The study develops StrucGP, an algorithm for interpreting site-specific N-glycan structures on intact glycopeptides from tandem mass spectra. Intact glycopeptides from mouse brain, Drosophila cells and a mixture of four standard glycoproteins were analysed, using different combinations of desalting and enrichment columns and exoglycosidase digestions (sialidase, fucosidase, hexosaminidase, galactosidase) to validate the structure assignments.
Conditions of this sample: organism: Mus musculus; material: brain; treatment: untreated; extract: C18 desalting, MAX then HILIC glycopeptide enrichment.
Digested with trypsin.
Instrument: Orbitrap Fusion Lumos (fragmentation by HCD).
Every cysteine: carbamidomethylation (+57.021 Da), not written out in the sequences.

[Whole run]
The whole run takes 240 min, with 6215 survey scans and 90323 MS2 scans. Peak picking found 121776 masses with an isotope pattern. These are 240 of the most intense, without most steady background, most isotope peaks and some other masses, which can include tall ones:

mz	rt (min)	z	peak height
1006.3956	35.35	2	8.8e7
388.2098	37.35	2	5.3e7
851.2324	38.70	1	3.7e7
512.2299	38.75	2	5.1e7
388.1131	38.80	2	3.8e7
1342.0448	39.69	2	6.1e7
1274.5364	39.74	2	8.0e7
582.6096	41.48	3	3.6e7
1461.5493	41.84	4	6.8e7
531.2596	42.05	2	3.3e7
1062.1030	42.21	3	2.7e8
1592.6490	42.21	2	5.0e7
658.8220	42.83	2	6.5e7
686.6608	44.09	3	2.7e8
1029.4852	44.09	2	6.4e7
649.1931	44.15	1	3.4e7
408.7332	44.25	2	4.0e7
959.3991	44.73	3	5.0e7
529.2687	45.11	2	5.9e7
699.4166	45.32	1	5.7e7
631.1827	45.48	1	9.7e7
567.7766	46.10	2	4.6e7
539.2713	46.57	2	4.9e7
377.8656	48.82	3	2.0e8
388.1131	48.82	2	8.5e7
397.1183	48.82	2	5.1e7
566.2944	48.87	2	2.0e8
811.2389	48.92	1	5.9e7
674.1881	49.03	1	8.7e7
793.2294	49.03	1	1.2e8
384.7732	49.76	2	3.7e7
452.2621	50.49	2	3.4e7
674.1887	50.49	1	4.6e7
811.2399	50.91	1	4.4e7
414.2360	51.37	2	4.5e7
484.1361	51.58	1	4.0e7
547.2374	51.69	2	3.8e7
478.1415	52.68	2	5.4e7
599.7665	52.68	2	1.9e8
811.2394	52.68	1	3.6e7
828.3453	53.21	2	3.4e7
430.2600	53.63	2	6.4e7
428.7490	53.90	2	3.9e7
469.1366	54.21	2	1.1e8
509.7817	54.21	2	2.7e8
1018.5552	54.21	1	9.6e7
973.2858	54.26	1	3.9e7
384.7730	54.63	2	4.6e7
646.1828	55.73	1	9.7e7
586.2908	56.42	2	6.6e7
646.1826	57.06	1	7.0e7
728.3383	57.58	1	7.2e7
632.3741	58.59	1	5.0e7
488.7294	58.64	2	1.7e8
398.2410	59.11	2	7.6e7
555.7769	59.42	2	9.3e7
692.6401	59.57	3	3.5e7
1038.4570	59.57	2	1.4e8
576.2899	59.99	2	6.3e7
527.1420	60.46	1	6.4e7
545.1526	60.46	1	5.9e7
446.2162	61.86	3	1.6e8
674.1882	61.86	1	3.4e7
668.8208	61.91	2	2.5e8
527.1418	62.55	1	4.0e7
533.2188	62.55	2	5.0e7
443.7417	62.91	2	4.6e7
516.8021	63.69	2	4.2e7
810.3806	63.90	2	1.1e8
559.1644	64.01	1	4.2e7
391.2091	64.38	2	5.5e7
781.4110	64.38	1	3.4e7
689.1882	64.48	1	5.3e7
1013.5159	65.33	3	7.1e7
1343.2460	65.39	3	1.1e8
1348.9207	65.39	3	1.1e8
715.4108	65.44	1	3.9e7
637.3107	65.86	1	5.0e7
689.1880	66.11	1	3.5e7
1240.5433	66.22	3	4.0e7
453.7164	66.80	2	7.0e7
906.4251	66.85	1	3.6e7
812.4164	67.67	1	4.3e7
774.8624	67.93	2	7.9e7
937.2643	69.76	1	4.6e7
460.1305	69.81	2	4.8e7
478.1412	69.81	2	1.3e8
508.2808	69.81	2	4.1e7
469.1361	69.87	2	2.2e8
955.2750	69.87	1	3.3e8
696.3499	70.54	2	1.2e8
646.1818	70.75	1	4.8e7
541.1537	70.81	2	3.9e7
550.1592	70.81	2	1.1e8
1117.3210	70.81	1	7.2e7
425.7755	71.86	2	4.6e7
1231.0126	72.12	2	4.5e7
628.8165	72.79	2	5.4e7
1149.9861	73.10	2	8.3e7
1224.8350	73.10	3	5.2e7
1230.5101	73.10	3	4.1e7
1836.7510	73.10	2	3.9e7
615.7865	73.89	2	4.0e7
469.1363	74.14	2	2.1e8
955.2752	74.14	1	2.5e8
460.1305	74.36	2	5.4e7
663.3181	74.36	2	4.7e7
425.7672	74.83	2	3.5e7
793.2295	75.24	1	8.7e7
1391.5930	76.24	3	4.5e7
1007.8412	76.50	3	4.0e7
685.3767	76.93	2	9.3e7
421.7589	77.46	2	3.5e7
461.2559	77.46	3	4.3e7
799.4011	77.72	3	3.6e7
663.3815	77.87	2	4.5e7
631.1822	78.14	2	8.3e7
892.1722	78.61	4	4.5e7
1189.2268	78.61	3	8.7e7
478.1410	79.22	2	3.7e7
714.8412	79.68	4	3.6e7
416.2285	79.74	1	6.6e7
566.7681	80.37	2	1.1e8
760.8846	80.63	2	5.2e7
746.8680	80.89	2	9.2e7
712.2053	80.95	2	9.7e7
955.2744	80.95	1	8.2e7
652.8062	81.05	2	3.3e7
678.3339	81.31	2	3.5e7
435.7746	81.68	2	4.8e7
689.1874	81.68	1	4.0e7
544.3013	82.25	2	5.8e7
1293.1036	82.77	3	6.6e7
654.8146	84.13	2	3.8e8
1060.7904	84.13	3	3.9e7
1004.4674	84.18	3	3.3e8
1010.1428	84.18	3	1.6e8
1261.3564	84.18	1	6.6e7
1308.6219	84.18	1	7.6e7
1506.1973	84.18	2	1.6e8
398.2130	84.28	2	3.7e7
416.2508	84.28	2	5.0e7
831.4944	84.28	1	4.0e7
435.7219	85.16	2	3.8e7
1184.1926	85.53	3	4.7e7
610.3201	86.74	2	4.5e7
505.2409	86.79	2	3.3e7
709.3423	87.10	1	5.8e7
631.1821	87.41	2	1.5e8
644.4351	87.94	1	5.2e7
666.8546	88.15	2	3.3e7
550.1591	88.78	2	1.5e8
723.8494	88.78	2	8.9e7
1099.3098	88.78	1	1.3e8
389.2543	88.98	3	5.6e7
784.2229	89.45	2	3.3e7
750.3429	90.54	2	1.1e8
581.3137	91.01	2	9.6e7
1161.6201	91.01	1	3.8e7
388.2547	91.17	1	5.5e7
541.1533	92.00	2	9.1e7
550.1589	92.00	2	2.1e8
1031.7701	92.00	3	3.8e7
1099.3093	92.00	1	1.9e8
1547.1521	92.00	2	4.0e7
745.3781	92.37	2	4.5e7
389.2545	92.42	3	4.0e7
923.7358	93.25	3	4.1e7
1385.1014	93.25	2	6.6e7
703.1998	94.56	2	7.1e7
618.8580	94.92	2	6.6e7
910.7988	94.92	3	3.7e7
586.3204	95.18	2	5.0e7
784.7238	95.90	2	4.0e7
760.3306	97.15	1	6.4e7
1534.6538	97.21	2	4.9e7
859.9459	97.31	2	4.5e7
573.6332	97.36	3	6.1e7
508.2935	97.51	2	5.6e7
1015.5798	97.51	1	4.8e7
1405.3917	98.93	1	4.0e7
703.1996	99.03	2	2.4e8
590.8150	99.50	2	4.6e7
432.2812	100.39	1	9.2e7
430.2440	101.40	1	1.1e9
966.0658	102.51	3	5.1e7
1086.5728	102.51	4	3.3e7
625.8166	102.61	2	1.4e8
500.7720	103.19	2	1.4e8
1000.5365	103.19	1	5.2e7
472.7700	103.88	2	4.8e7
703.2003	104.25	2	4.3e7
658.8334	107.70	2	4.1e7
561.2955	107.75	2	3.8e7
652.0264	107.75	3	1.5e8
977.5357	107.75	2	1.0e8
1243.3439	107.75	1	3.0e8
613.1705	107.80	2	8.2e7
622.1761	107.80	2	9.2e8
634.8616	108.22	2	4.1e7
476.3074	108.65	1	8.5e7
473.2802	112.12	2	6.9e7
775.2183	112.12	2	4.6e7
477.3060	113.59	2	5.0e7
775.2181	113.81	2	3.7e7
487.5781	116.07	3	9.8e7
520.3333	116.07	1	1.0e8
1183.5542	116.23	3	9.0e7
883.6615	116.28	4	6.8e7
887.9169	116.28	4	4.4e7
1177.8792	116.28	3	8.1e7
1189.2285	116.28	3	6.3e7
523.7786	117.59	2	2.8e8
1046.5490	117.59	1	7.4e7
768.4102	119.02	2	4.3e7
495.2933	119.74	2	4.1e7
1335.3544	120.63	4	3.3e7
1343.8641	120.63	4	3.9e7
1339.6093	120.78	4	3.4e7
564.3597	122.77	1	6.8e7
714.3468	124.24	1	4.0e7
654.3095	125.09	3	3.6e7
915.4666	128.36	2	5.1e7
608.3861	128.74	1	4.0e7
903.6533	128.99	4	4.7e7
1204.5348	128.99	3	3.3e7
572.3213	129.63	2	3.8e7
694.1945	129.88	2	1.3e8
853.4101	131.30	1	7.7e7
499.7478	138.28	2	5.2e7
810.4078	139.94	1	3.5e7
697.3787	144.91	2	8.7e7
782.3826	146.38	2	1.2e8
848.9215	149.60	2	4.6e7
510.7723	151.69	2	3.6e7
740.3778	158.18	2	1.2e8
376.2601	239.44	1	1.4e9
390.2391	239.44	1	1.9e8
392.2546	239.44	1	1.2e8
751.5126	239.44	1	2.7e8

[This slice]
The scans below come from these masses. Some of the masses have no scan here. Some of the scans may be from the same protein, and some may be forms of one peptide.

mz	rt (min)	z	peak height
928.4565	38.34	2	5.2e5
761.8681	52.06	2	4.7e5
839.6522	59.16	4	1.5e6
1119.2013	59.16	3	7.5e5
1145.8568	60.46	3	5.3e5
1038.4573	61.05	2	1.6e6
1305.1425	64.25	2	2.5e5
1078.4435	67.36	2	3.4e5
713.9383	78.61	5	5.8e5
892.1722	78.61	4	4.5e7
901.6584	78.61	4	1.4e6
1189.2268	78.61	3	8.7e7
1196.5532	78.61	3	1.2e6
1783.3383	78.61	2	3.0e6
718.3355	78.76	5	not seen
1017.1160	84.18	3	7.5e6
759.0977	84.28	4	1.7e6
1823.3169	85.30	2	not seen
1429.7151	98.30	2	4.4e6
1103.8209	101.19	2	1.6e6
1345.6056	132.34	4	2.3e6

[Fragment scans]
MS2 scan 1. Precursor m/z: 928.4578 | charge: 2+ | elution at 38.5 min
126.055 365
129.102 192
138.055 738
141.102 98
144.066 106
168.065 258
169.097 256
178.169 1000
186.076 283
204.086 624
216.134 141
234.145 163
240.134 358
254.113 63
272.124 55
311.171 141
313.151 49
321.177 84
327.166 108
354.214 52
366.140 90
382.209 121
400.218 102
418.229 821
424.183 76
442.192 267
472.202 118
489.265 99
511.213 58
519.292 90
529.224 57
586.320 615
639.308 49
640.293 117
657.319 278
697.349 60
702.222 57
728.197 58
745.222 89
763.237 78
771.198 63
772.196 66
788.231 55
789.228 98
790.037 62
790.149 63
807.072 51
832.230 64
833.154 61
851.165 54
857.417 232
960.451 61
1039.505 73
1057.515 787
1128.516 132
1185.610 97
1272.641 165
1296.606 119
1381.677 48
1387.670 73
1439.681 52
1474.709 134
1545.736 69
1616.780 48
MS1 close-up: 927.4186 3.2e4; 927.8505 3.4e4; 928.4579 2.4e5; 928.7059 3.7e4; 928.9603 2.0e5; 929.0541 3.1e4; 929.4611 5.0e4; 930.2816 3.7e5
Fragment annotation:
418.229  y4
1057.515  y11
586.320  y6
240.134  b3
442.192  internal-PAASD
857.417  y18^2
129.102  y1-18
1272.641  y13
234.145  y2
216.134  y2-18
311.171  b4
1474.709  y15
382.209  b5
472.202  internal-PSSAE
327.166  internal-PAAS
400.218  y4-18
489.265  y5
1185.610  y12
321.177  y3
1387.670  y14
1039.505  y11-18
1545.736  y16
254.113  internal-PSS-18
697.349  y7-18
529.224  internal-PAASDS
272.124  internal-PSS
354.214  a5
1616.780  y17
Match: AAPAASDSKPSSAEPAPSSK (99%)
Source protein: Brain acid soluble protein 1 (Basp1, Q91XV3)

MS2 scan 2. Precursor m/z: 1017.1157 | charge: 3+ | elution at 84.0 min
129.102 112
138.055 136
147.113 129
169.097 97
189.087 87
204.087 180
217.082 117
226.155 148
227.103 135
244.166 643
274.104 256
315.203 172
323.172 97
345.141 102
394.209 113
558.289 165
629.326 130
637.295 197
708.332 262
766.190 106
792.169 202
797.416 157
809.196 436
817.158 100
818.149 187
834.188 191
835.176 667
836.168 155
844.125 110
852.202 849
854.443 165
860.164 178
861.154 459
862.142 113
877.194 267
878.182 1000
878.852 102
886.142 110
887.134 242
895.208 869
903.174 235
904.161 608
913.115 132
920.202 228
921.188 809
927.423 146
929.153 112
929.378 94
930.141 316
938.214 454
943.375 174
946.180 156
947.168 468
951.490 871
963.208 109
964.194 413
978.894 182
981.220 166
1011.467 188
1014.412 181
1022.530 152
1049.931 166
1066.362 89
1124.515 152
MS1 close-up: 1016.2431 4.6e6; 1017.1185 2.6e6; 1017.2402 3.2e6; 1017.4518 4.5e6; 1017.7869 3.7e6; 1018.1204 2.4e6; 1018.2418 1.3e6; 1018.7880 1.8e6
Fragment annotation:
951.490  y11
244.166  y2
274.104  b3
1011.467  y22^2
315.203  y3
854.443  y10
558.289  y6
797.416  y9
1022.530  y12
1124.515  y24^2
226.155  y2-18
927.423  y20^2
629.326  y7
147.113  y1
217.082  b2
394.209  internal-PGPAA
129.102  y1-18
345.141  b4
323.172  internal-APGP
189.087  a2
Match: SEGAAEEQPEPAPAPEQEAAAPGPAAGGEAPK, carrying a calcium ion in place of two protons (+37.947 Da) at an undetermined site (40%)
Source protein: Brain acid soluble protein 1 (Basp1, Q91XV3), if the peptide is right

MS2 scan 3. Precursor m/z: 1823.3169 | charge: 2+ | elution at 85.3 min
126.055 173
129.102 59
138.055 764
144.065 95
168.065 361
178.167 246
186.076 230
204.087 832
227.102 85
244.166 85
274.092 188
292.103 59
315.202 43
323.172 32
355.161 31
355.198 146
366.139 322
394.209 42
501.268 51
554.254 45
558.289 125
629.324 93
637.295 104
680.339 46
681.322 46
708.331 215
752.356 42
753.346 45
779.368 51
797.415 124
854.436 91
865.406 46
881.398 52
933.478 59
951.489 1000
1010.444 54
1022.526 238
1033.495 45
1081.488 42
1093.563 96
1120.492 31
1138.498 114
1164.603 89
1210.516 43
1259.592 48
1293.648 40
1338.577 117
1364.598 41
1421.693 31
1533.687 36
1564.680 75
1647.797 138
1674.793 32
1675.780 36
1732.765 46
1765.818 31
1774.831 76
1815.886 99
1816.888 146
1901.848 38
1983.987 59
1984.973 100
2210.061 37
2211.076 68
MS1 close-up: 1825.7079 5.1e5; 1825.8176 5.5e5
Fragment annotation:
951.489  y11
1022.526  y12
355.198  internal-PEK
1816.888  y20 13C
1647.797  y18
558.289  y6
797.415  y9
1338.577  b13-98
1815.886  y20
1093.563  y13
629.324  y7
854.436  y10
1164.603  y14
244.166  y2
1564.680  b15-98
2211.076  y24 13C
933.478  y11-18
129.102  y1-18
1983.987  y22
881.398  b9-98
501.268  y5
1732.765  b17-98
753.346  b7-98
315.202  y3
1210.516  b12-98
1081.488  b11-98
394.209  internal-PGPAA
1293.648  y15
2210.061  y24
323.172  internal-APGP
1421.693  y16
355.161  internal-EQP
Match: AEPEKS[Phospho]EGAAEEQPEPAPAPEQEAAAPGPAAGGEAPK (70%)
Source protein: Brain acid soluble protein 1 (Basp1, Q91XV3), if the peptide is right

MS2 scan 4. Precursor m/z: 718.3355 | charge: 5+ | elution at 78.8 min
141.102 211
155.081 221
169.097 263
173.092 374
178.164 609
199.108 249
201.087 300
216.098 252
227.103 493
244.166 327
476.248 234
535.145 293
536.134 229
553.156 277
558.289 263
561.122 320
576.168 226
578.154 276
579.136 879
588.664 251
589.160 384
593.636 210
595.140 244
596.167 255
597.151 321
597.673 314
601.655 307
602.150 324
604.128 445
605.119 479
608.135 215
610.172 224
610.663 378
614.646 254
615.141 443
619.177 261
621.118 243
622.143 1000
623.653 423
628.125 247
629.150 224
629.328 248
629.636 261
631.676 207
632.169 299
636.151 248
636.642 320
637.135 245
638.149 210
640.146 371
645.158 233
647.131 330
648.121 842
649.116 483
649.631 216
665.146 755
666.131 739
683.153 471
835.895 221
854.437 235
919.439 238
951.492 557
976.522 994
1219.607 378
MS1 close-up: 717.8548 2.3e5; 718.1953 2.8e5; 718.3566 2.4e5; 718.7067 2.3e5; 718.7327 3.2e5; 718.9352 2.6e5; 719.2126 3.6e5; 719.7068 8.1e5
Fragment annotation:
951.492  y11
173.092  a2
244.166  y2
201.087  b2
558.289  y6
629.328  y7
919.439  y20^2
854.437  y10
476.248  y11^2
Match: AEPEKSEGAAEEQPEPAPAPEQEAAAPGPAAGGEAPK with a sodium ion in place of a proton (+21.982 Da) (unlocalised) (40%)
Source protein: Brain acid soluble protein 1 (Basp1, Q91XV3), if the peptide is right

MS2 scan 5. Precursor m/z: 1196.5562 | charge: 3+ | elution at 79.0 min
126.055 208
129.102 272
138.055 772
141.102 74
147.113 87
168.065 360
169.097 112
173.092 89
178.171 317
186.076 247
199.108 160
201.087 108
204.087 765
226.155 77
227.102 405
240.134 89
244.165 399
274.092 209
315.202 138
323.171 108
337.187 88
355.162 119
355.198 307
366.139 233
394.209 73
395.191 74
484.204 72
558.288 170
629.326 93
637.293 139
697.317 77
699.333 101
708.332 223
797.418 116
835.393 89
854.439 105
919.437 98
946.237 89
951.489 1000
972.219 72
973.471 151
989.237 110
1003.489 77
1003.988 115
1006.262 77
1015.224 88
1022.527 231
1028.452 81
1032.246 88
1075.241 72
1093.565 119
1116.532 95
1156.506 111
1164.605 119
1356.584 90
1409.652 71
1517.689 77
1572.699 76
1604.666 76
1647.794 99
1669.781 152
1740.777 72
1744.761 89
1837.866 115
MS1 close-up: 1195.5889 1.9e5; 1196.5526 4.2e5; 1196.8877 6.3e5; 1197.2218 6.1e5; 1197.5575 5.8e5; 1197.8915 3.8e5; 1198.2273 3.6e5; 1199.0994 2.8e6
Fragment annotation:
951.489  y11
244.165  y2
355.198  internal-PEK
129.102  y1-18
1022.527  y12
558.288  y6
1669.781  y18
315.202  y3
355.162  internal-EQP
1093.565  y13
1164.605  y14
797.418  y9
1837.866  y20
1003.988  y22^2 13C
323.171  internal-APGP
201.087  b2
854.439  y10
919.437  y20^2
1116.532  y24^2
629.326  y7
1356.584  b13
240.134  internal-APA
835.393  y18^2
173.092  a2
337.187  internal-PAPA
147.113  y1
1003.489  y22^2
226.155  y2-18
395.191  internal-PEPA
394.209  internal-PGPAA
484.204  internal-EEQP
Match: AEPEKSEGAAEEQPEPAPAPEQEAAAPGPAAGGEAPK plus a sodium ion in place of a proton (+21.982 Da), site not determined (40%)
Source protein: Brain acid soluble protein 1 (Basp1, Q91XV3), if the peptide is right

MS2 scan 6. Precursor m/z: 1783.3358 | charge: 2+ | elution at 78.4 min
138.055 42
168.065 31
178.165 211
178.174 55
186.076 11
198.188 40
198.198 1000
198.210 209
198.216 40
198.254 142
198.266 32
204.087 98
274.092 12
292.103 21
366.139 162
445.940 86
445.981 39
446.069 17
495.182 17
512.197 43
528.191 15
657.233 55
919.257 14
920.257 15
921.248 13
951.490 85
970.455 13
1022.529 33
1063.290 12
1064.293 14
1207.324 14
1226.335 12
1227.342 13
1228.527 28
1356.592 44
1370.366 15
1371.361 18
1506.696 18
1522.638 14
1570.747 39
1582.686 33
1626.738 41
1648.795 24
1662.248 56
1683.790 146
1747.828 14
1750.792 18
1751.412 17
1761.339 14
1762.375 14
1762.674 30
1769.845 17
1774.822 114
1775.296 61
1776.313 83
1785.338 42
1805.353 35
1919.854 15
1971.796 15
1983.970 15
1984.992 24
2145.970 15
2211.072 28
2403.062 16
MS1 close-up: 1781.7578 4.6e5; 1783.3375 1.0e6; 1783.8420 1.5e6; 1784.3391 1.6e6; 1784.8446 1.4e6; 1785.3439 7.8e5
Fragment annotation:
1774.822  parent-17^2
951.490  y11
1356.592  b13
1582.686  b15
1022.529  y12
1228.527  b12
1750.792  b17
1983.970  y22
1747.828  y36^2
970.455  b10
Match: AEPEKSEGAAEEQPEPAPAPEQEAAAPGPAAGGEAPK (60%)
Source protein: Brain acid soluble protein 1 (Basp1, Q91XV3), if the peptide is right

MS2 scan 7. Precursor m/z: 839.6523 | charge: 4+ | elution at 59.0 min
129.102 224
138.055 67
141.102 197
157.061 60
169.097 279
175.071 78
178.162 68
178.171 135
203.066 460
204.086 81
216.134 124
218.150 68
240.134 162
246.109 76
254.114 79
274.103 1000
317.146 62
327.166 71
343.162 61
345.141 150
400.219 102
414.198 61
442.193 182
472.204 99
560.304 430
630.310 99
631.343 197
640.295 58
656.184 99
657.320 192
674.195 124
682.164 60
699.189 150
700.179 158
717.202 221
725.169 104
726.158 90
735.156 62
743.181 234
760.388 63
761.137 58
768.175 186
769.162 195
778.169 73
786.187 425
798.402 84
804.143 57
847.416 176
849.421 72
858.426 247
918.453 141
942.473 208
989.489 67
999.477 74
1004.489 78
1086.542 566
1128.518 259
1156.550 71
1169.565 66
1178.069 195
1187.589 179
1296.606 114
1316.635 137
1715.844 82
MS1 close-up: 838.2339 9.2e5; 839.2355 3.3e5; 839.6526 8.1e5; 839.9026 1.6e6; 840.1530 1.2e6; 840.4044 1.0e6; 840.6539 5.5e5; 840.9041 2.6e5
Fragment annotation:
274.103  b3
1086.542  y12
203.066  b2
560.304  y6
169.097  internal-AP
858.426  y18^2
129.102  y1-18
942.473  y20^2
141.102  internal-AP-28
631.343  y7
1178.069  y25^2
442.193  b5
1187.589  y13
847.416  y9
240.134  internal-AAP
345.141  b4
918.453  y10
1316.635  y14
216.134  internal-SK
400.219  internal-SKPS
472.204  internal-PSSAE
630.310  internal-PSSKET
1715.844  y18
175.071  a2
1004.489  y32^3
246.109  a3
849.421  y18-18^2
327.166  internal-PAAS
218.150  y2
989.489  y11
760.388  y8
317.146  a4
414.198  a5
343.162  internal-PSSA
Match: SDAAPAASDSKPSSAEPAPSSKETPAASEAPSSAAK (90%)
Source protein: Brain acid soluble protein 1 (Basp1, Q91XV3)

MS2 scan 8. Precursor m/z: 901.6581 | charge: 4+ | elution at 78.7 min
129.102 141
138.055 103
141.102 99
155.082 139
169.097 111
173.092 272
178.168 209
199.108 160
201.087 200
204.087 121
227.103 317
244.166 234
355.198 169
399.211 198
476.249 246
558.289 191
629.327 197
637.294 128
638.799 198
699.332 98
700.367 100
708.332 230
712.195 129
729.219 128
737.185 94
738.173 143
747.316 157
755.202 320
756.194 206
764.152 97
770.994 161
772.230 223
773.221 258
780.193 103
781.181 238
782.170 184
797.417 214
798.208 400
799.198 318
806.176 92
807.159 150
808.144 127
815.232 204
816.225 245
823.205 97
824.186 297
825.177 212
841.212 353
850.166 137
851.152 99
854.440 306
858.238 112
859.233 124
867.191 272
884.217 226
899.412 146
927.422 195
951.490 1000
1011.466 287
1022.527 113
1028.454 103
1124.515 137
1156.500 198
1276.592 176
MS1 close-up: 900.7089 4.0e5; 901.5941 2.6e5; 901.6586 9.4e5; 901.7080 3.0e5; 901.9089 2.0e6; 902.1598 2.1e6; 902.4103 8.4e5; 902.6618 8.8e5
Fragment annotation:
951.490  y11
854.440  y10
1011.466  y22^2
173.092  a2
476.249  y11^2
244.166  y2
797.417  y9
201.087  b2
399.211  y9^2
629.327  y7
927.422  y20^2
558.289  y6
355.198  internal-PEK
899.412  b9
129.102  y1-18
1124.515  y24^2
1022.527  y12
700.367  y8
Match: AEPEKSEGAAEEQPEPAPAPEQEAAAPGPAAGGEAPK, carrying a calcium ion in place of two protons (+37.947 Da) at an undetermined site (40%)
Source protein: Brain acid soluble protein 1 (Basp1, Q91XV3), if the peptide is right

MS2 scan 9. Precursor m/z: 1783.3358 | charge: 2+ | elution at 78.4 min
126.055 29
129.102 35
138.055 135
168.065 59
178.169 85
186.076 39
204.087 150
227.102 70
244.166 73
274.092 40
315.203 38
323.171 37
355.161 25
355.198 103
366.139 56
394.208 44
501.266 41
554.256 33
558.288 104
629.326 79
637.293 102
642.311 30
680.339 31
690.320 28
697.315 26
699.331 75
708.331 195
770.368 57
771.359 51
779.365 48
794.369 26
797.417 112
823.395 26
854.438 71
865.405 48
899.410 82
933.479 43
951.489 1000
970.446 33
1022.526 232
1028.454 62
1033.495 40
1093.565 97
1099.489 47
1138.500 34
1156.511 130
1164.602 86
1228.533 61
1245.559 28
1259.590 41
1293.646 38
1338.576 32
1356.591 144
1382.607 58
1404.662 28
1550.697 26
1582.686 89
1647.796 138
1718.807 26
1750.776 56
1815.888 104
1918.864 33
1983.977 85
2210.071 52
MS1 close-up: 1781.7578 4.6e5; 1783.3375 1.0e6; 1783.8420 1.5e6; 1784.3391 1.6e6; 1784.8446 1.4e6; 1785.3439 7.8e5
Fragment annotation:
951.489  y11
1022.526  y12
1356.591  b13
1647.796  y18
797.417  y9
558.288  y6
1815.888  y20
355.198  internal-PEK
1093.565  y13
1582.686  b15
1164.602  y14
1983.977  y22
899.410  b9
629.326  y7
244.166  y2
854.438  y10
227.102  internal-EP
1228.533  b12
1750.776  b17
2210.071  y24
771.359  b7
1099.489  b11
394.208  internal-PGPAA
933.479  y11-18
501.266  y5
1293.646  y15
315.203  y3
323.171  internal-APGP
129.102  y1-18
1918.864  b19
970.446  b10
1338.576  b13-18
642.311  b6
355.161  internal-EQP
Match: AEPEKSEGAAEEQPEPAPAPEQEAAAPGPAAGGEAPK (99%)
Source protein: Brain acid soluble protein 1 (Basp1, Q91XV3)

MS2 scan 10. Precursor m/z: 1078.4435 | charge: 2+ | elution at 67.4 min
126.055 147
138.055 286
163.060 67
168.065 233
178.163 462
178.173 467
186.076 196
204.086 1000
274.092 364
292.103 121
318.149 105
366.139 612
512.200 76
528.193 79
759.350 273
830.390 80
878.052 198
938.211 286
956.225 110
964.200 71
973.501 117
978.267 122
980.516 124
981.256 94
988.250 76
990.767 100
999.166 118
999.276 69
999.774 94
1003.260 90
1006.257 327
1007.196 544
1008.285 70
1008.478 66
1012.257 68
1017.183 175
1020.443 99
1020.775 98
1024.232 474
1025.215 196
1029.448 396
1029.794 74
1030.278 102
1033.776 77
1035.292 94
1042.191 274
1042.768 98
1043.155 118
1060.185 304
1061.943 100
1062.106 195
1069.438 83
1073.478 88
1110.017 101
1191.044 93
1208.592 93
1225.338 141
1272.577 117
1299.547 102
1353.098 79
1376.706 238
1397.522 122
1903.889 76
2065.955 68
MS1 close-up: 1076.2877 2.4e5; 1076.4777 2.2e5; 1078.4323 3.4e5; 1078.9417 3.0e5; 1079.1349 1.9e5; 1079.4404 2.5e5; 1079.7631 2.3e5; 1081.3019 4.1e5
Fragment annotation:
1029.448  parent-98^2
759.350  y7
1397.522  b16
1272.577  y14
1299.547  b16-98
1073.478  y11
1069.438  parent-18^2
830.390  y8
Match: AGEASAES[Phospho]TGAADGAAPEEGEAK (20%); or AGEAS[Phospho]AESTGAADGAAPEEGEAK (15%); or AGEASAEST[Phospho]GAADGAAPEEGEAK (10%)
These differ only in where the modification sits.
Source protein: Brain acid soluble protein 1 (Basp1, Q91XV3), if the peptide is right

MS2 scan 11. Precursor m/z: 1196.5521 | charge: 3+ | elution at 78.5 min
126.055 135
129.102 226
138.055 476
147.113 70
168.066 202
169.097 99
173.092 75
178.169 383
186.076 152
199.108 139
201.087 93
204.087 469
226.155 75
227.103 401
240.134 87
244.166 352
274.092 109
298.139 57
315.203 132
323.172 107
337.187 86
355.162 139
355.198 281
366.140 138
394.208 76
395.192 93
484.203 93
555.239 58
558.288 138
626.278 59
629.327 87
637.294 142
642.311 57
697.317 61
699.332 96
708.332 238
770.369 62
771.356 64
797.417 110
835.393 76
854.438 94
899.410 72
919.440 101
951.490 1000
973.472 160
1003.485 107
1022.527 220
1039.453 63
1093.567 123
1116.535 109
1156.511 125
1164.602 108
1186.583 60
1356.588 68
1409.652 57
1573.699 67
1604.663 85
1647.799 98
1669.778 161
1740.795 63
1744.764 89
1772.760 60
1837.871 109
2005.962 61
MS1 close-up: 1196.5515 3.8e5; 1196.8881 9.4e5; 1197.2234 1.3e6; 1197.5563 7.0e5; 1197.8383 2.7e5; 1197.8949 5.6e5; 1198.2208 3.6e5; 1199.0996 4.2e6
Relative to scan 9, this peptide measures about 21.98 Da heavier. Recurring here: that scan's y6, y7, y9, y10, y11, y12, y13 and y14. Moved by the same mass: scan 9's y18 to 1669.778, y20 to 1837.871, y22 to 2005.962.
Fragment annotation:
951.490  y11
227.103  internal-EP
244.166  y2
355.198  internal-PEK
129.102  y1-18
1022.527  y12
1669.778  y18
199.108  internal-EP-28
355.162  internal-EQP
558.288  y6
315.203  y3
1093.567  y13
797.417  y9
1116.535  y24^2
1837.871  y20
1164.602  y14
323.172  internal-APGP
1003.485  y22^2
919.440  y20^2
169.097  internal-PA
854.438  y10
484.203  internal-EEQP
201.087  b2
395.192  internal-PEPA
629.327  y7
240.134  internal-APA
337.187  internal-PAPA
835.393  y18^2
394.208  internal-PGPAA
226.155  y2-18
173.092  a2
899.410  b9
147.113  y1
1356.588  b13
771.356  b7
2005.962  y22
642.311  b6
298.139  b3
Match: AEPEKSEGAAEEQPEPAPAPEQEAAAPGPAAGGEAPK + a sodium ion in place of a proton (+21.982 Da) (site open) (90%)
Source protein: Brain acid soluble protein 1 (Basp1, Q91XV3)

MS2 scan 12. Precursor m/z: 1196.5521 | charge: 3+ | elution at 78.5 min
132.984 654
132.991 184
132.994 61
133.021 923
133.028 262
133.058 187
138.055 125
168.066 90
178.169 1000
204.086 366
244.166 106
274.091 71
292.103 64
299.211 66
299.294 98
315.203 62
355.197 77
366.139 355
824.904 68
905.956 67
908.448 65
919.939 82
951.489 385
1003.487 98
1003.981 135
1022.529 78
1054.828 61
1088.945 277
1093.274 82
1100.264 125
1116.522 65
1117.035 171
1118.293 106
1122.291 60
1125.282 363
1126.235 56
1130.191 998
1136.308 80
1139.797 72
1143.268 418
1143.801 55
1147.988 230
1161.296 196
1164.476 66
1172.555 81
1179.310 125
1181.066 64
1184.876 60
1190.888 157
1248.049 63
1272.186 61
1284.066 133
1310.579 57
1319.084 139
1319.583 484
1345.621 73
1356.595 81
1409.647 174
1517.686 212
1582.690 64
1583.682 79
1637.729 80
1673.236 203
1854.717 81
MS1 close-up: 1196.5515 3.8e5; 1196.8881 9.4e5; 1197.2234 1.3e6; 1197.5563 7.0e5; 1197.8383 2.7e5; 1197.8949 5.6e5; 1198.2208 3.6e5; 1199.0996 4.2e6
Fragment annotation: none
Match: unknown

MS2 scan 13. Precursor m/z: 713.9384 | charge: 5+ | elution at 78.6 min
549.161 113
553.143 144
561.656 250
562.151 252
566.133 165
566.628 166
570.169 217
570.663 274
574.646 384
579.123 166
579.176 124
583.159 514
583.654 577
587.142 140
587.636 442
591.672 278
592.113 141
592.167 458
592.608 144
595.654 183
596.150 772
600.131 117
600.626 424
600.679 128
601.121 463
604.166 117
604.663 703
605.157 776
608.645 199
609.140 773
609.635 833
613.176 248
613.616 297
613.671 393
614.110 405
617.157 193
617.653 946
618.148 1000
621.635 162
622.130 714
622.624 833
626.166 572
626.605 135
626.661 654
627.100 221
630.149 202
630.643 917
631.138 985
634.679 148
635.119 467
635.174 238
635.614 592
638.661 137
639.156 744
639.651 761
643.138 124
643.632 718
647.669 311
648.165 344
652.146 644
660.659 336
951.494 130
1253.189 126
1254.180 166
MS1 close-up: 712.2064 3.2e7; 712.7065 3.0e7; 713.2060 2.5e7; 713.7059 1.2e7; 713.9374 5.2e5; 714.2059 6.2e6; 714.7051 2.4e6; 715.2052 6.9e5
Fragment annotation:
951.494  y11
Match: AEPEKSEGAAEEQPEPAPAPEQEAAAPGPAAGGEAPK (60%)
Source protein: Brain acid soluble protein 1 (Basp1, Q91XV3), if the peptide is right

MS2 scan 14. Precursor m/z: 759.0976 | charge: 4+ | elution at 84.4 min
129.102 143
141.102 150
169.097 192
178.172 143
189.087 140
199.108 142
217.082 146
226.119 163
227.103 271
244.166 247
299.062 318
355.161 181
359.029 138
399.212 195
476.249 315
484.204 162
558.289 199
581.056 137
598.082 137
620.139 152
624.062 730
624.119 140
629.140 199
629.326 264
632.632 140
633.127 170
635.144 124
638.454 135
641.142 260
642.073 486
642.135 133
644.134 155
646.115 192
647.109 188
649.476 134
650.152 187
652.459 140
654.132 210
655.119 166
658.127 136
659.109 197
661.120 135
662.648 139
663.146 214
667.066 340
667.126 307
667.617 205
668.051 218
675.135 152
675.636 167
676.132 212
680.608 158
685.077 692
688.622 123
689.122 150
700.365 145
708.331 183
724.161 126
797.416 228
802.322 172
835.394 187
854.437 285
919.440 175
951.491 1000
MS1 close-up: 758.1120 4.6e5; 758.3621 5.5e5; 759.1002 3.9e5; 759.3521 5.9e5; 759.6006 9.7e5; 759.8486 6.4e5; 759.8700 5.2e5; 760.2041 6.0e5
Fragment annotation:
951.491  y11
476.249  y11^2
854.437  y10
629.326  y7
244.166  y2
797.416  y9
558.289  y6
399.212  y9^2
835.394  y18^2
355.161  internal-EQP
919.440  y20^2
802.322  b8
226.119  internal-APG
484.204  internal-EEQP
217.082  b2
700.365  y8
129.102  y1-18
189.087  a2
Match: SEGAAEEQPEPAPAPEQEAAAPGPAAGGEAPK with a sodium ion in place of a proton (+21.982 Da); the site is not settled (40%)
Source protein: Brain acid soluble protein 1 (Basp1, Q91XV3), if the peptide is right

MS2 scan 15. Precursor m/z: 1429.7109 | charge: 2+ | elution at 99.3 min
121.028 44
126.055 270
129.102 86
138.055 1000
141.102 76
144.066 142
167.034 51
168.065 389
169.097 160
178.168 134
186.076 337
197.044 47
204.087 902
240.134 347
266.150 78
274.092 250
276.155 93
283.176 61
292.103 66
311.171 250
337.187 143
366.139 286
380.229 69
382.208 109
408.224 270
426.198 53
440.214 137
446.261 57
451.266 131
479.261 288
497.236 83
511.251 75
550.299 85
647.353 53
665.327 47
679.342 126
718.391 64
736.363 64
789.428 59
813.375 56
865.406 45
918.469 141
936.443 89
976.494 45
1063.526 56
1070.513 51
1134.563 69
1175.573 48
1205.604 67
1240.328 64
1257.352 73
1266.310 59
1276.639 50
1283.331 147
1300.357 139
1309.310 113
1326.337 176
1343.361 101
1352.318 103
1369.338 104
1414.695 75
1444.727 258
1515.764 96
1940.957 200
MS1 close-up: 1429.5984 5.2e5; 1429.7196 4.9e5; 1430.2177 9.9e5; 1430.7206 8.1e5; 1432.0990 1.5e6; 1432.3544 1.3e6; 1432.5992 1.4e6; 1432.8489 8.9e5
Fragment annotation:
240.134  b3
479.261  b6
408.224  b5
1444.727  y15
311.171  internal-APAA
1940.957  y20
169.097  b2
337.187  b4
918.469  b11
440.214  internal-PAAAE
451.266  a6
382.208  internal-PAAAA
1515.764  y16
276.155  y2
497.236  internal-PQAEA
266.150  internal-PAP
141.102  a2
1414.695  b16
380.229  a5
1134.563  y11
1205.604  y12
718.391  b9
789.428  b10
446.261  y4
1063.526  y10
647.353  b8
426.198  internal-AEPQ
1276.639  y13
976.494  y9
Match: APAPAAPAAAEPQAEAPAAAASSEQSVAVKE (99%)
Source protein: Brain acid soluble protein 1 (Basp1, Q91XV3)

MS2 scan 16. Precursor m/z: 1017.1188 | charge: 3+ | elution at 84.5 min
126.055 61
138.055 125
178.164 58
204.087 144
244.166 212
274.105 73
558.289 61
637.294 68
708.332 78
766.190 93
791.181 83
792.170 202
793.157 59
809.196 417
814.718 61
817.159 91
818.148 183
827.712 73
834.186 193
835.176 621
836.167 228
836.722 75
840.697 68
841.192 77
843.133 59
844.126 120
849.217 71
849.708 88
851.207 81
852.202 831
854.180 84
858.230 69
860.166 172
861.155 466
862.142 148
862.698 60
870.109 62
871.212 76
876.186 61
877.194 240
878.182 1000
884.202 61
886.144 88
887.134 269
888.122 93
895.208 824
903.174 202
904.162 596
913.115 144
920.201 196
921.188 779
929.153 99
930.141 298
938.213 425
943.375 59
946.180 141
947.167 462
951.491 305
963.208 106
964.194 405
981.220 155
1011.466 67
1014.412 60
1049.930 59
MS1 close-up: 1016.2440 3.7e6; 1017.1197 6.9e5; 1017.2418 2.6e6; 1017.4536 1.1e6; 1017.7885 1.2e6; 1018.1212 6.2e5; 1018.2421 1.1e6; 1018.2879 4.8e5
Fragment annotation: none
Match: unknown

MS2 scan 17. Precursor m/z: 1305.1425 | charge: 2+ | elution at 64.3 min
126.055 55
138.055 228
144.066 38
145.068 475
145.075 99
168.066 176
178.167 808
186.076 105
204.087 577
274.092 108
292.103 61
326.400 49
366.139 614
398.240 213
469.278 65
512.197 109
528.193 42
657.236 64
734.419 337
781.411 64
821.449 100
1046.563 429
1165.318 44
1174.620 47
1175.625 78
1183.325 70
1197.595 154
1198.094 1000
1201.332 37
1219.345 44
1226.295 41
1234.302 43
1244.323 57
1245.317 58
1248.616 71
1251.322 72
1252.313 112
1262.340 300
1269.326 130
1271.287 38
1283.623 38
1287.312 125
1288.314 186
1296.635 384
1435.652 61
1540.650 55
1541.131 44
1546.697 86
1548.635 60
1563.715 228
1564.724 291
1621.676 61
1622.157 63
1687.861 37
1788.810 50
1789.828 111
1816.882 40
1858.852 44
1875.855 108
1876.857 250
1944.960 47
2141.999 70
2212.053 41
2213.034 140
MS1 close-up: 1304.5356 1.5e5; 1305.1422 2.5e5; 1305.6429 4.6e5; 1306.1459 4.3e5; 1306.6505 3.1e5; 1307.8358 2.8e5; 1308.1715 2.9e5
Fragment annotation:
1046.563  y12
1296.635  parent-17^2
734.419  y8
1564.724  b14 13C
1563.715  b14
398.240  y4
1197.595  y23^2
1875.855  b18
821.449  y9
1546.697  b14-17
469.278  y5
1435.652  b13
1788.810  b17
1174.620  y13
1858.852  b18-17
2212.053  b22
Match: GGTPPQQQQQQQ[Deamidated]QQPGASPPAAPGPK (20%); or GGTPPQQQQQQ[Deamidated]QQQPGASPPAAPGPK (20%); or GGTPPQQQQQ[Deamidated]QQQQPGASPPAAPGPK (15%); or GGTPPQQQQQQQQ[Deamidated]QPGASPPAAPGPK (15%)
These differ only in where the modification sits.
Source protein: Glutaminase kidney isoform, mitochondrial (Gls, D3Z7P3), if the peptide is right

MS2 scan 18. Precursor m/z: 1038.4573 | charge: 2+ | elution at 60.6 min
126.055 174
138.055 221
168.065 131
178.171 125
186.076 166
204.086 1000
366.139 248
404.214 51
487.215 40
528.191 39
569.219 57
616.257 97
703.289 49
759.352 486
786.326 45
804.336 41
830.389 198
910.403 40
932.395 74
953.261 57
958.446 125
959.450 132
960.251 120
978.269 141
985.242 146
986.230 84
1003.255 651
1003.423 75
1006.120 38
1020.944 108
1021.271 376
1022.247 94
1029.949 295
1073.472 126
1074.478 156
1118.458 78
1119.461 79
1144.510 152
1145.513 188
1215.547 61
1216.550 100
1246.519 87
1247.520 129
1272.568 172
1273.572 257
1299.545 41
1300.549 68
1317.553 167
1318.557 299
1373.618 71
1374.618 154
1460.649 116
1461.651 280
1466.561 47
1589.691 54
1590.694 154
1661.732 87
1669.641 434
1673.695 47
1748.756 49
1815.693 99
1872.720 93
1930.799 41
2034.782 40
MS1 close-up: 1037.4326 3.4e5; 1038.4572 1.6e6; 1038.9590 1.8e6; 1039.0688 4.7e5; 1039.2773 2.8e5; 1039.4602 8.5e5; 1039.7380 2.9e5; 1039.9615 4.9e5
Fragment annotation:
759.352  y7
1029.949  parent-17^2
1273.572  y14 13C
830.389  y8
1145.513  y12 13C
1272.568  y14
1317.553  b16
1074.478  y11 13C
1144.510  y12
959.450  y10 13C
1247.520  b15 13C
1073.472  y11
958.446  y10
1460.649  y16
616.257  b7
1246.519  b15
1119.461  b13 13C
1118.458  b13
1003.423  b12
932.395  b11
1373.618  y15
1215.547  y13
1589.691  y17
404.214  y4
703.289  b8
786.326  b9-18
804.336  b9
1299.545  b16-18
1930.799  y21-17
487.215  b6
Match: AGEASAESTGAADGAAPEEGEAK (99%)
Source protein: Brain acid soluble protein 1 (Basp1, Q91XV3)

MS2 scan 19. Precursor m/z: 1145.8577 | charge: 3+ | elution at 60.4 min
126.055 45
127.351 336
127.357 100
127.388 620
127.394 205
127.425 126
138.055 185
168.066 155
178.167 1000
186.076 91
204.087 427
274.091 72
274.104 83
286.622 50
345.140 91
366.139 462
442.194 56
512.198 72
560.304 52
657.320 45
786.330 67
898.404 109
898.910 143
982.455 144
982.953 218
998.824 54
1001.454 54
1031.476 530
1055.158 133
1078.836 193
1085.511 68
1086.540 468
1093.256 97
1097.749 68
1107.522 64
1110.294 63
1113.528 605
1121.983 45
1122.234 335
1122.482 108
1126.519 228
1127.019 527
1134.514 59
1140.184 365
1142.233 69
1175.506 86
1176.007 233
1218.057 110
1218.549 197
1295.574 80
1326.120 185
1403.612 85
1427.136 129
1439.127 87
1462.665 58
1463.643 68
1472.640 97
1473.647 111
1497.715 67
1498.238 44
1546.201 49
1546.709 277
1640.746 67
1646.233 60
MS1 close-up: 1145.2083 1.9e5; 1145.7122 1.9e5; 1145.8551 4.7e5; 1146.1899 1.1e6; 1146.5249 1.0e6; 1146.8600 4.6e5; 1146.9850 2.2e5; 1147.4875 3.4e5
Compared with scan 7, this peptide measures about 79.97 Da heavier. The peaks in common include scan 7's b3, b4, b5, y6 and y12. Moved by the same mass, divided by the ion's charge: that scan's y18^2 to 898.404, y20^2 to 982.455, y25^2 to 1218.057.
Fragment annotation:
1127.019  b24-98^2 13C
1086.540  y12
1140.184  parent-17^3
1176.007  b24^2 13C
1126.519  b24-98^2
982.953  y20^2 13C
1218.549  y25^2 13C
982.455  y20^2
898.910  y18^2 13C
1473.647  b16 13C
1218.057  y25^2
898.404  y18^2
1472.640  b16
345.140  b4
1175.506  b24^2
274.104  b3
786.330  b9
1640.746  b18
442.194  b5
1001.454  b11
560.304  y6
1546.201  y32^2
Match: SDAAPAASDSKPSSAEPAPSSKET[Phospho]PAASEAPSSAAK (65%); or SDAAPAASDSKPSSAEPAPSS[Phospho]KETPAASEAPSSAAK (15%); or SDAAPAASDSKPSSAEPAPS[Phospho]SKETPAASEAPSSAAK (10%)
These differ only in where the modification sits.
Source protein: Brain acid soluble protein 1 (Basp1, Q91XV3)

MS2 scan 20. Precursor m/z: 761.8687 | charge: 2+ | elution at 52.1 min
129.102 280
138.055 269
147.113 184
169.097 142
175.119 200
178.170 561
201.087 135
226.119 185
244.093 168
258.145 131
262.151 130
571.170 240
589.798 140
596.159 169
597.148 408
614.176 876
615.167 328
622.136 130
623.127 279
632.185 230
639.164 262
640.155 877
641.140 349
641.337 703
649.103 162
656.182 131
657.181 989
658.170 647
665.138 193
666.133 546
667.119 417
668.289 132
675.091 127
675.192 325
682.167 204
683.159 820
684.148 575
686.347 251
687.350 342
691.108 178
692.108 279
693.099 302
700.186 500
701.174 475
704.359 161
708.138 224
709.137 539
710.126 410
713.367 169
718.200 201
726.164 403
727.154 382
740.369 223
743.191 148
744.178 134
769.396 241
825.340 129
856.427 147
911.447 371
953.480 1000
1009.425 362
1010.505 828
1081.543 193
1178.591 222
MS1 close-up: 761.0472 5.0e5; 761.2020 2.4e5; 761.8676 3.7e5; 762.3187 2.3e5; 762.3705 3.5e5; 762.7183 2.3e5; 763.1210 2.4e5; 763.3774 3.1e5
Fragment annotation:
953.480  y11
1010.505  y12
641.337  y7
769.396  y9
1178.591  y14
175.119  y1
1081.543  y13
856.427  y10
589.798  y14^2
262.151  y2
Match: GETGPAGPSGAPGPAGSR (99%)
Source protein: Collagen alpha-1(III) chain (COL3A1, P04258, Bos taurus)

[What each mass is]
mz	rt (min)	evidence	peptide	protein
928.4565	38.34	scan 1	AAPAASDSKPSSAEPAPSSK	Basp1
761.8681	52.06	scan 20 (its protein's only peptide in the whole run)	GETGPAGPSGAPGPAGSR	COL3A1 (rests on one peptide)
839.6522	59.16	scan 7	SDAAPAASDSKPSSAEPAPSSKETPAASEAPSSAAK	Basp1
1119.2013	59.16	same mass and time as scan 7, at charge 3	SDAAPAASDSKPSSAEPAPSSKETPAASEAPSSAAK	Basp1
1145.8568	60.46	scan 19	SDAAPAASDSKPSSAEPAPSSKET[Phospho]PAASEAPSSAAK (site uncertain)	Basp1
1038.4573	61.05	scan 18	AGEASAESTGAADGAAPEEGEAK	Basp1
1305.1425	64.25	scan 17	GGTPPQQQQQQQ[Deamidated]QQPGASPPAAPGPK (only a guess)	Gls, if the peptide is right
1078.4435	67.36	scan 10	AGEASAES[Phospho]TGAADGAAPEEGEAK (only a guess)	Basp1, if the peptide is right
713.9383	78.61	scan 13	AEPEKSEGAAEEQPEPAPAPEQEAAAPGPAAGGEAPK (uncertain)	Basp1, if the peptide is right
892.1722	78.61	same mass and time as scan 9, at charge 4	AEPEKSEGAAEEQPEPAPAPEQEAAAPGPAAGGEAPK	Basp1
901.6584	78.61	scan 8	AEPEKSEGAAEEQPEPAPAPEQEAAAPGPAAGGEAPK with a calcium ion in place of two protons (+37.947 Da) (unlocalised) (only a guess)	Basp1, if the peptide is right
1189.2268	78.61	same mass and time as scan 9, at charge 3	AEPEKSEGAAEEQPEPAPAPEQEAAAPGPAAGGEAPK	Basp1
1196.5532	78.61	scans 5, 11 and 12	AEPEKSEGAAEEQPEPAPAPEQEAAAPGPAAGGEAPK plus a sodium ion in place of a proton (+21.982 Da), site not determined	Basp1
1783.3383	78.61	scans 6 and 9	AEPEKSEGAAEEQPEPAPAPEQEAAAPGPAAGGEAPK	Basp1
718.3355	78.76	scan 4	AEPEKSEGAAEEQPEPAPAPEQEAAAPGPAAGGEAPK + a sodium ion in place of a proton (+21.982 Da) (site open) (only a guess)	Basp1, if the peptide is right
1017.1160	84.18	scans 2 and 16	SEGAAEEQPEPAPAPEQEAAAPGPAAGGEAPK with a calcium ion in place of two protons (+37.947 Da) (unlocalised) (only a guess)	Basp1, if the peptide is right
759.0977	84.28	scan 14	SEGAAEEQPEPAPAPEQEAAAPGPAAGGEAPK with a sodium ion in place of a proton (+21.982 Da); the site is not settled (only a guess)	Basp1, if the peptide is right
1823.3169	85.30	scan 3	AEPEKS[Phospho]EGAAEEQPEPAPAPEQEAAAPGPAAGGEAPK (uncertain)	Basp1, if the peptide is right
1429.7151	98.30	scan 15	APAPAAPAAAEPQAEAPAAAASSEQSVAVKE	Basp1
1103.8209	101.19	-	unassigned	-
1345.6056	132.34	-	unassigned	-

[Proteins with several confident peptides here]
- Scans 1, 7, 9, 11, 15, 18 and 19: 5 peptides of Brain acid soluble protein 1 (Basp1, Q91XV3). These scans cover residues 87-146 and 160-226 of its 226 residues. Scans 2, 3, 4, 5, 6, 8, 10, 13 and 14 may belong here too.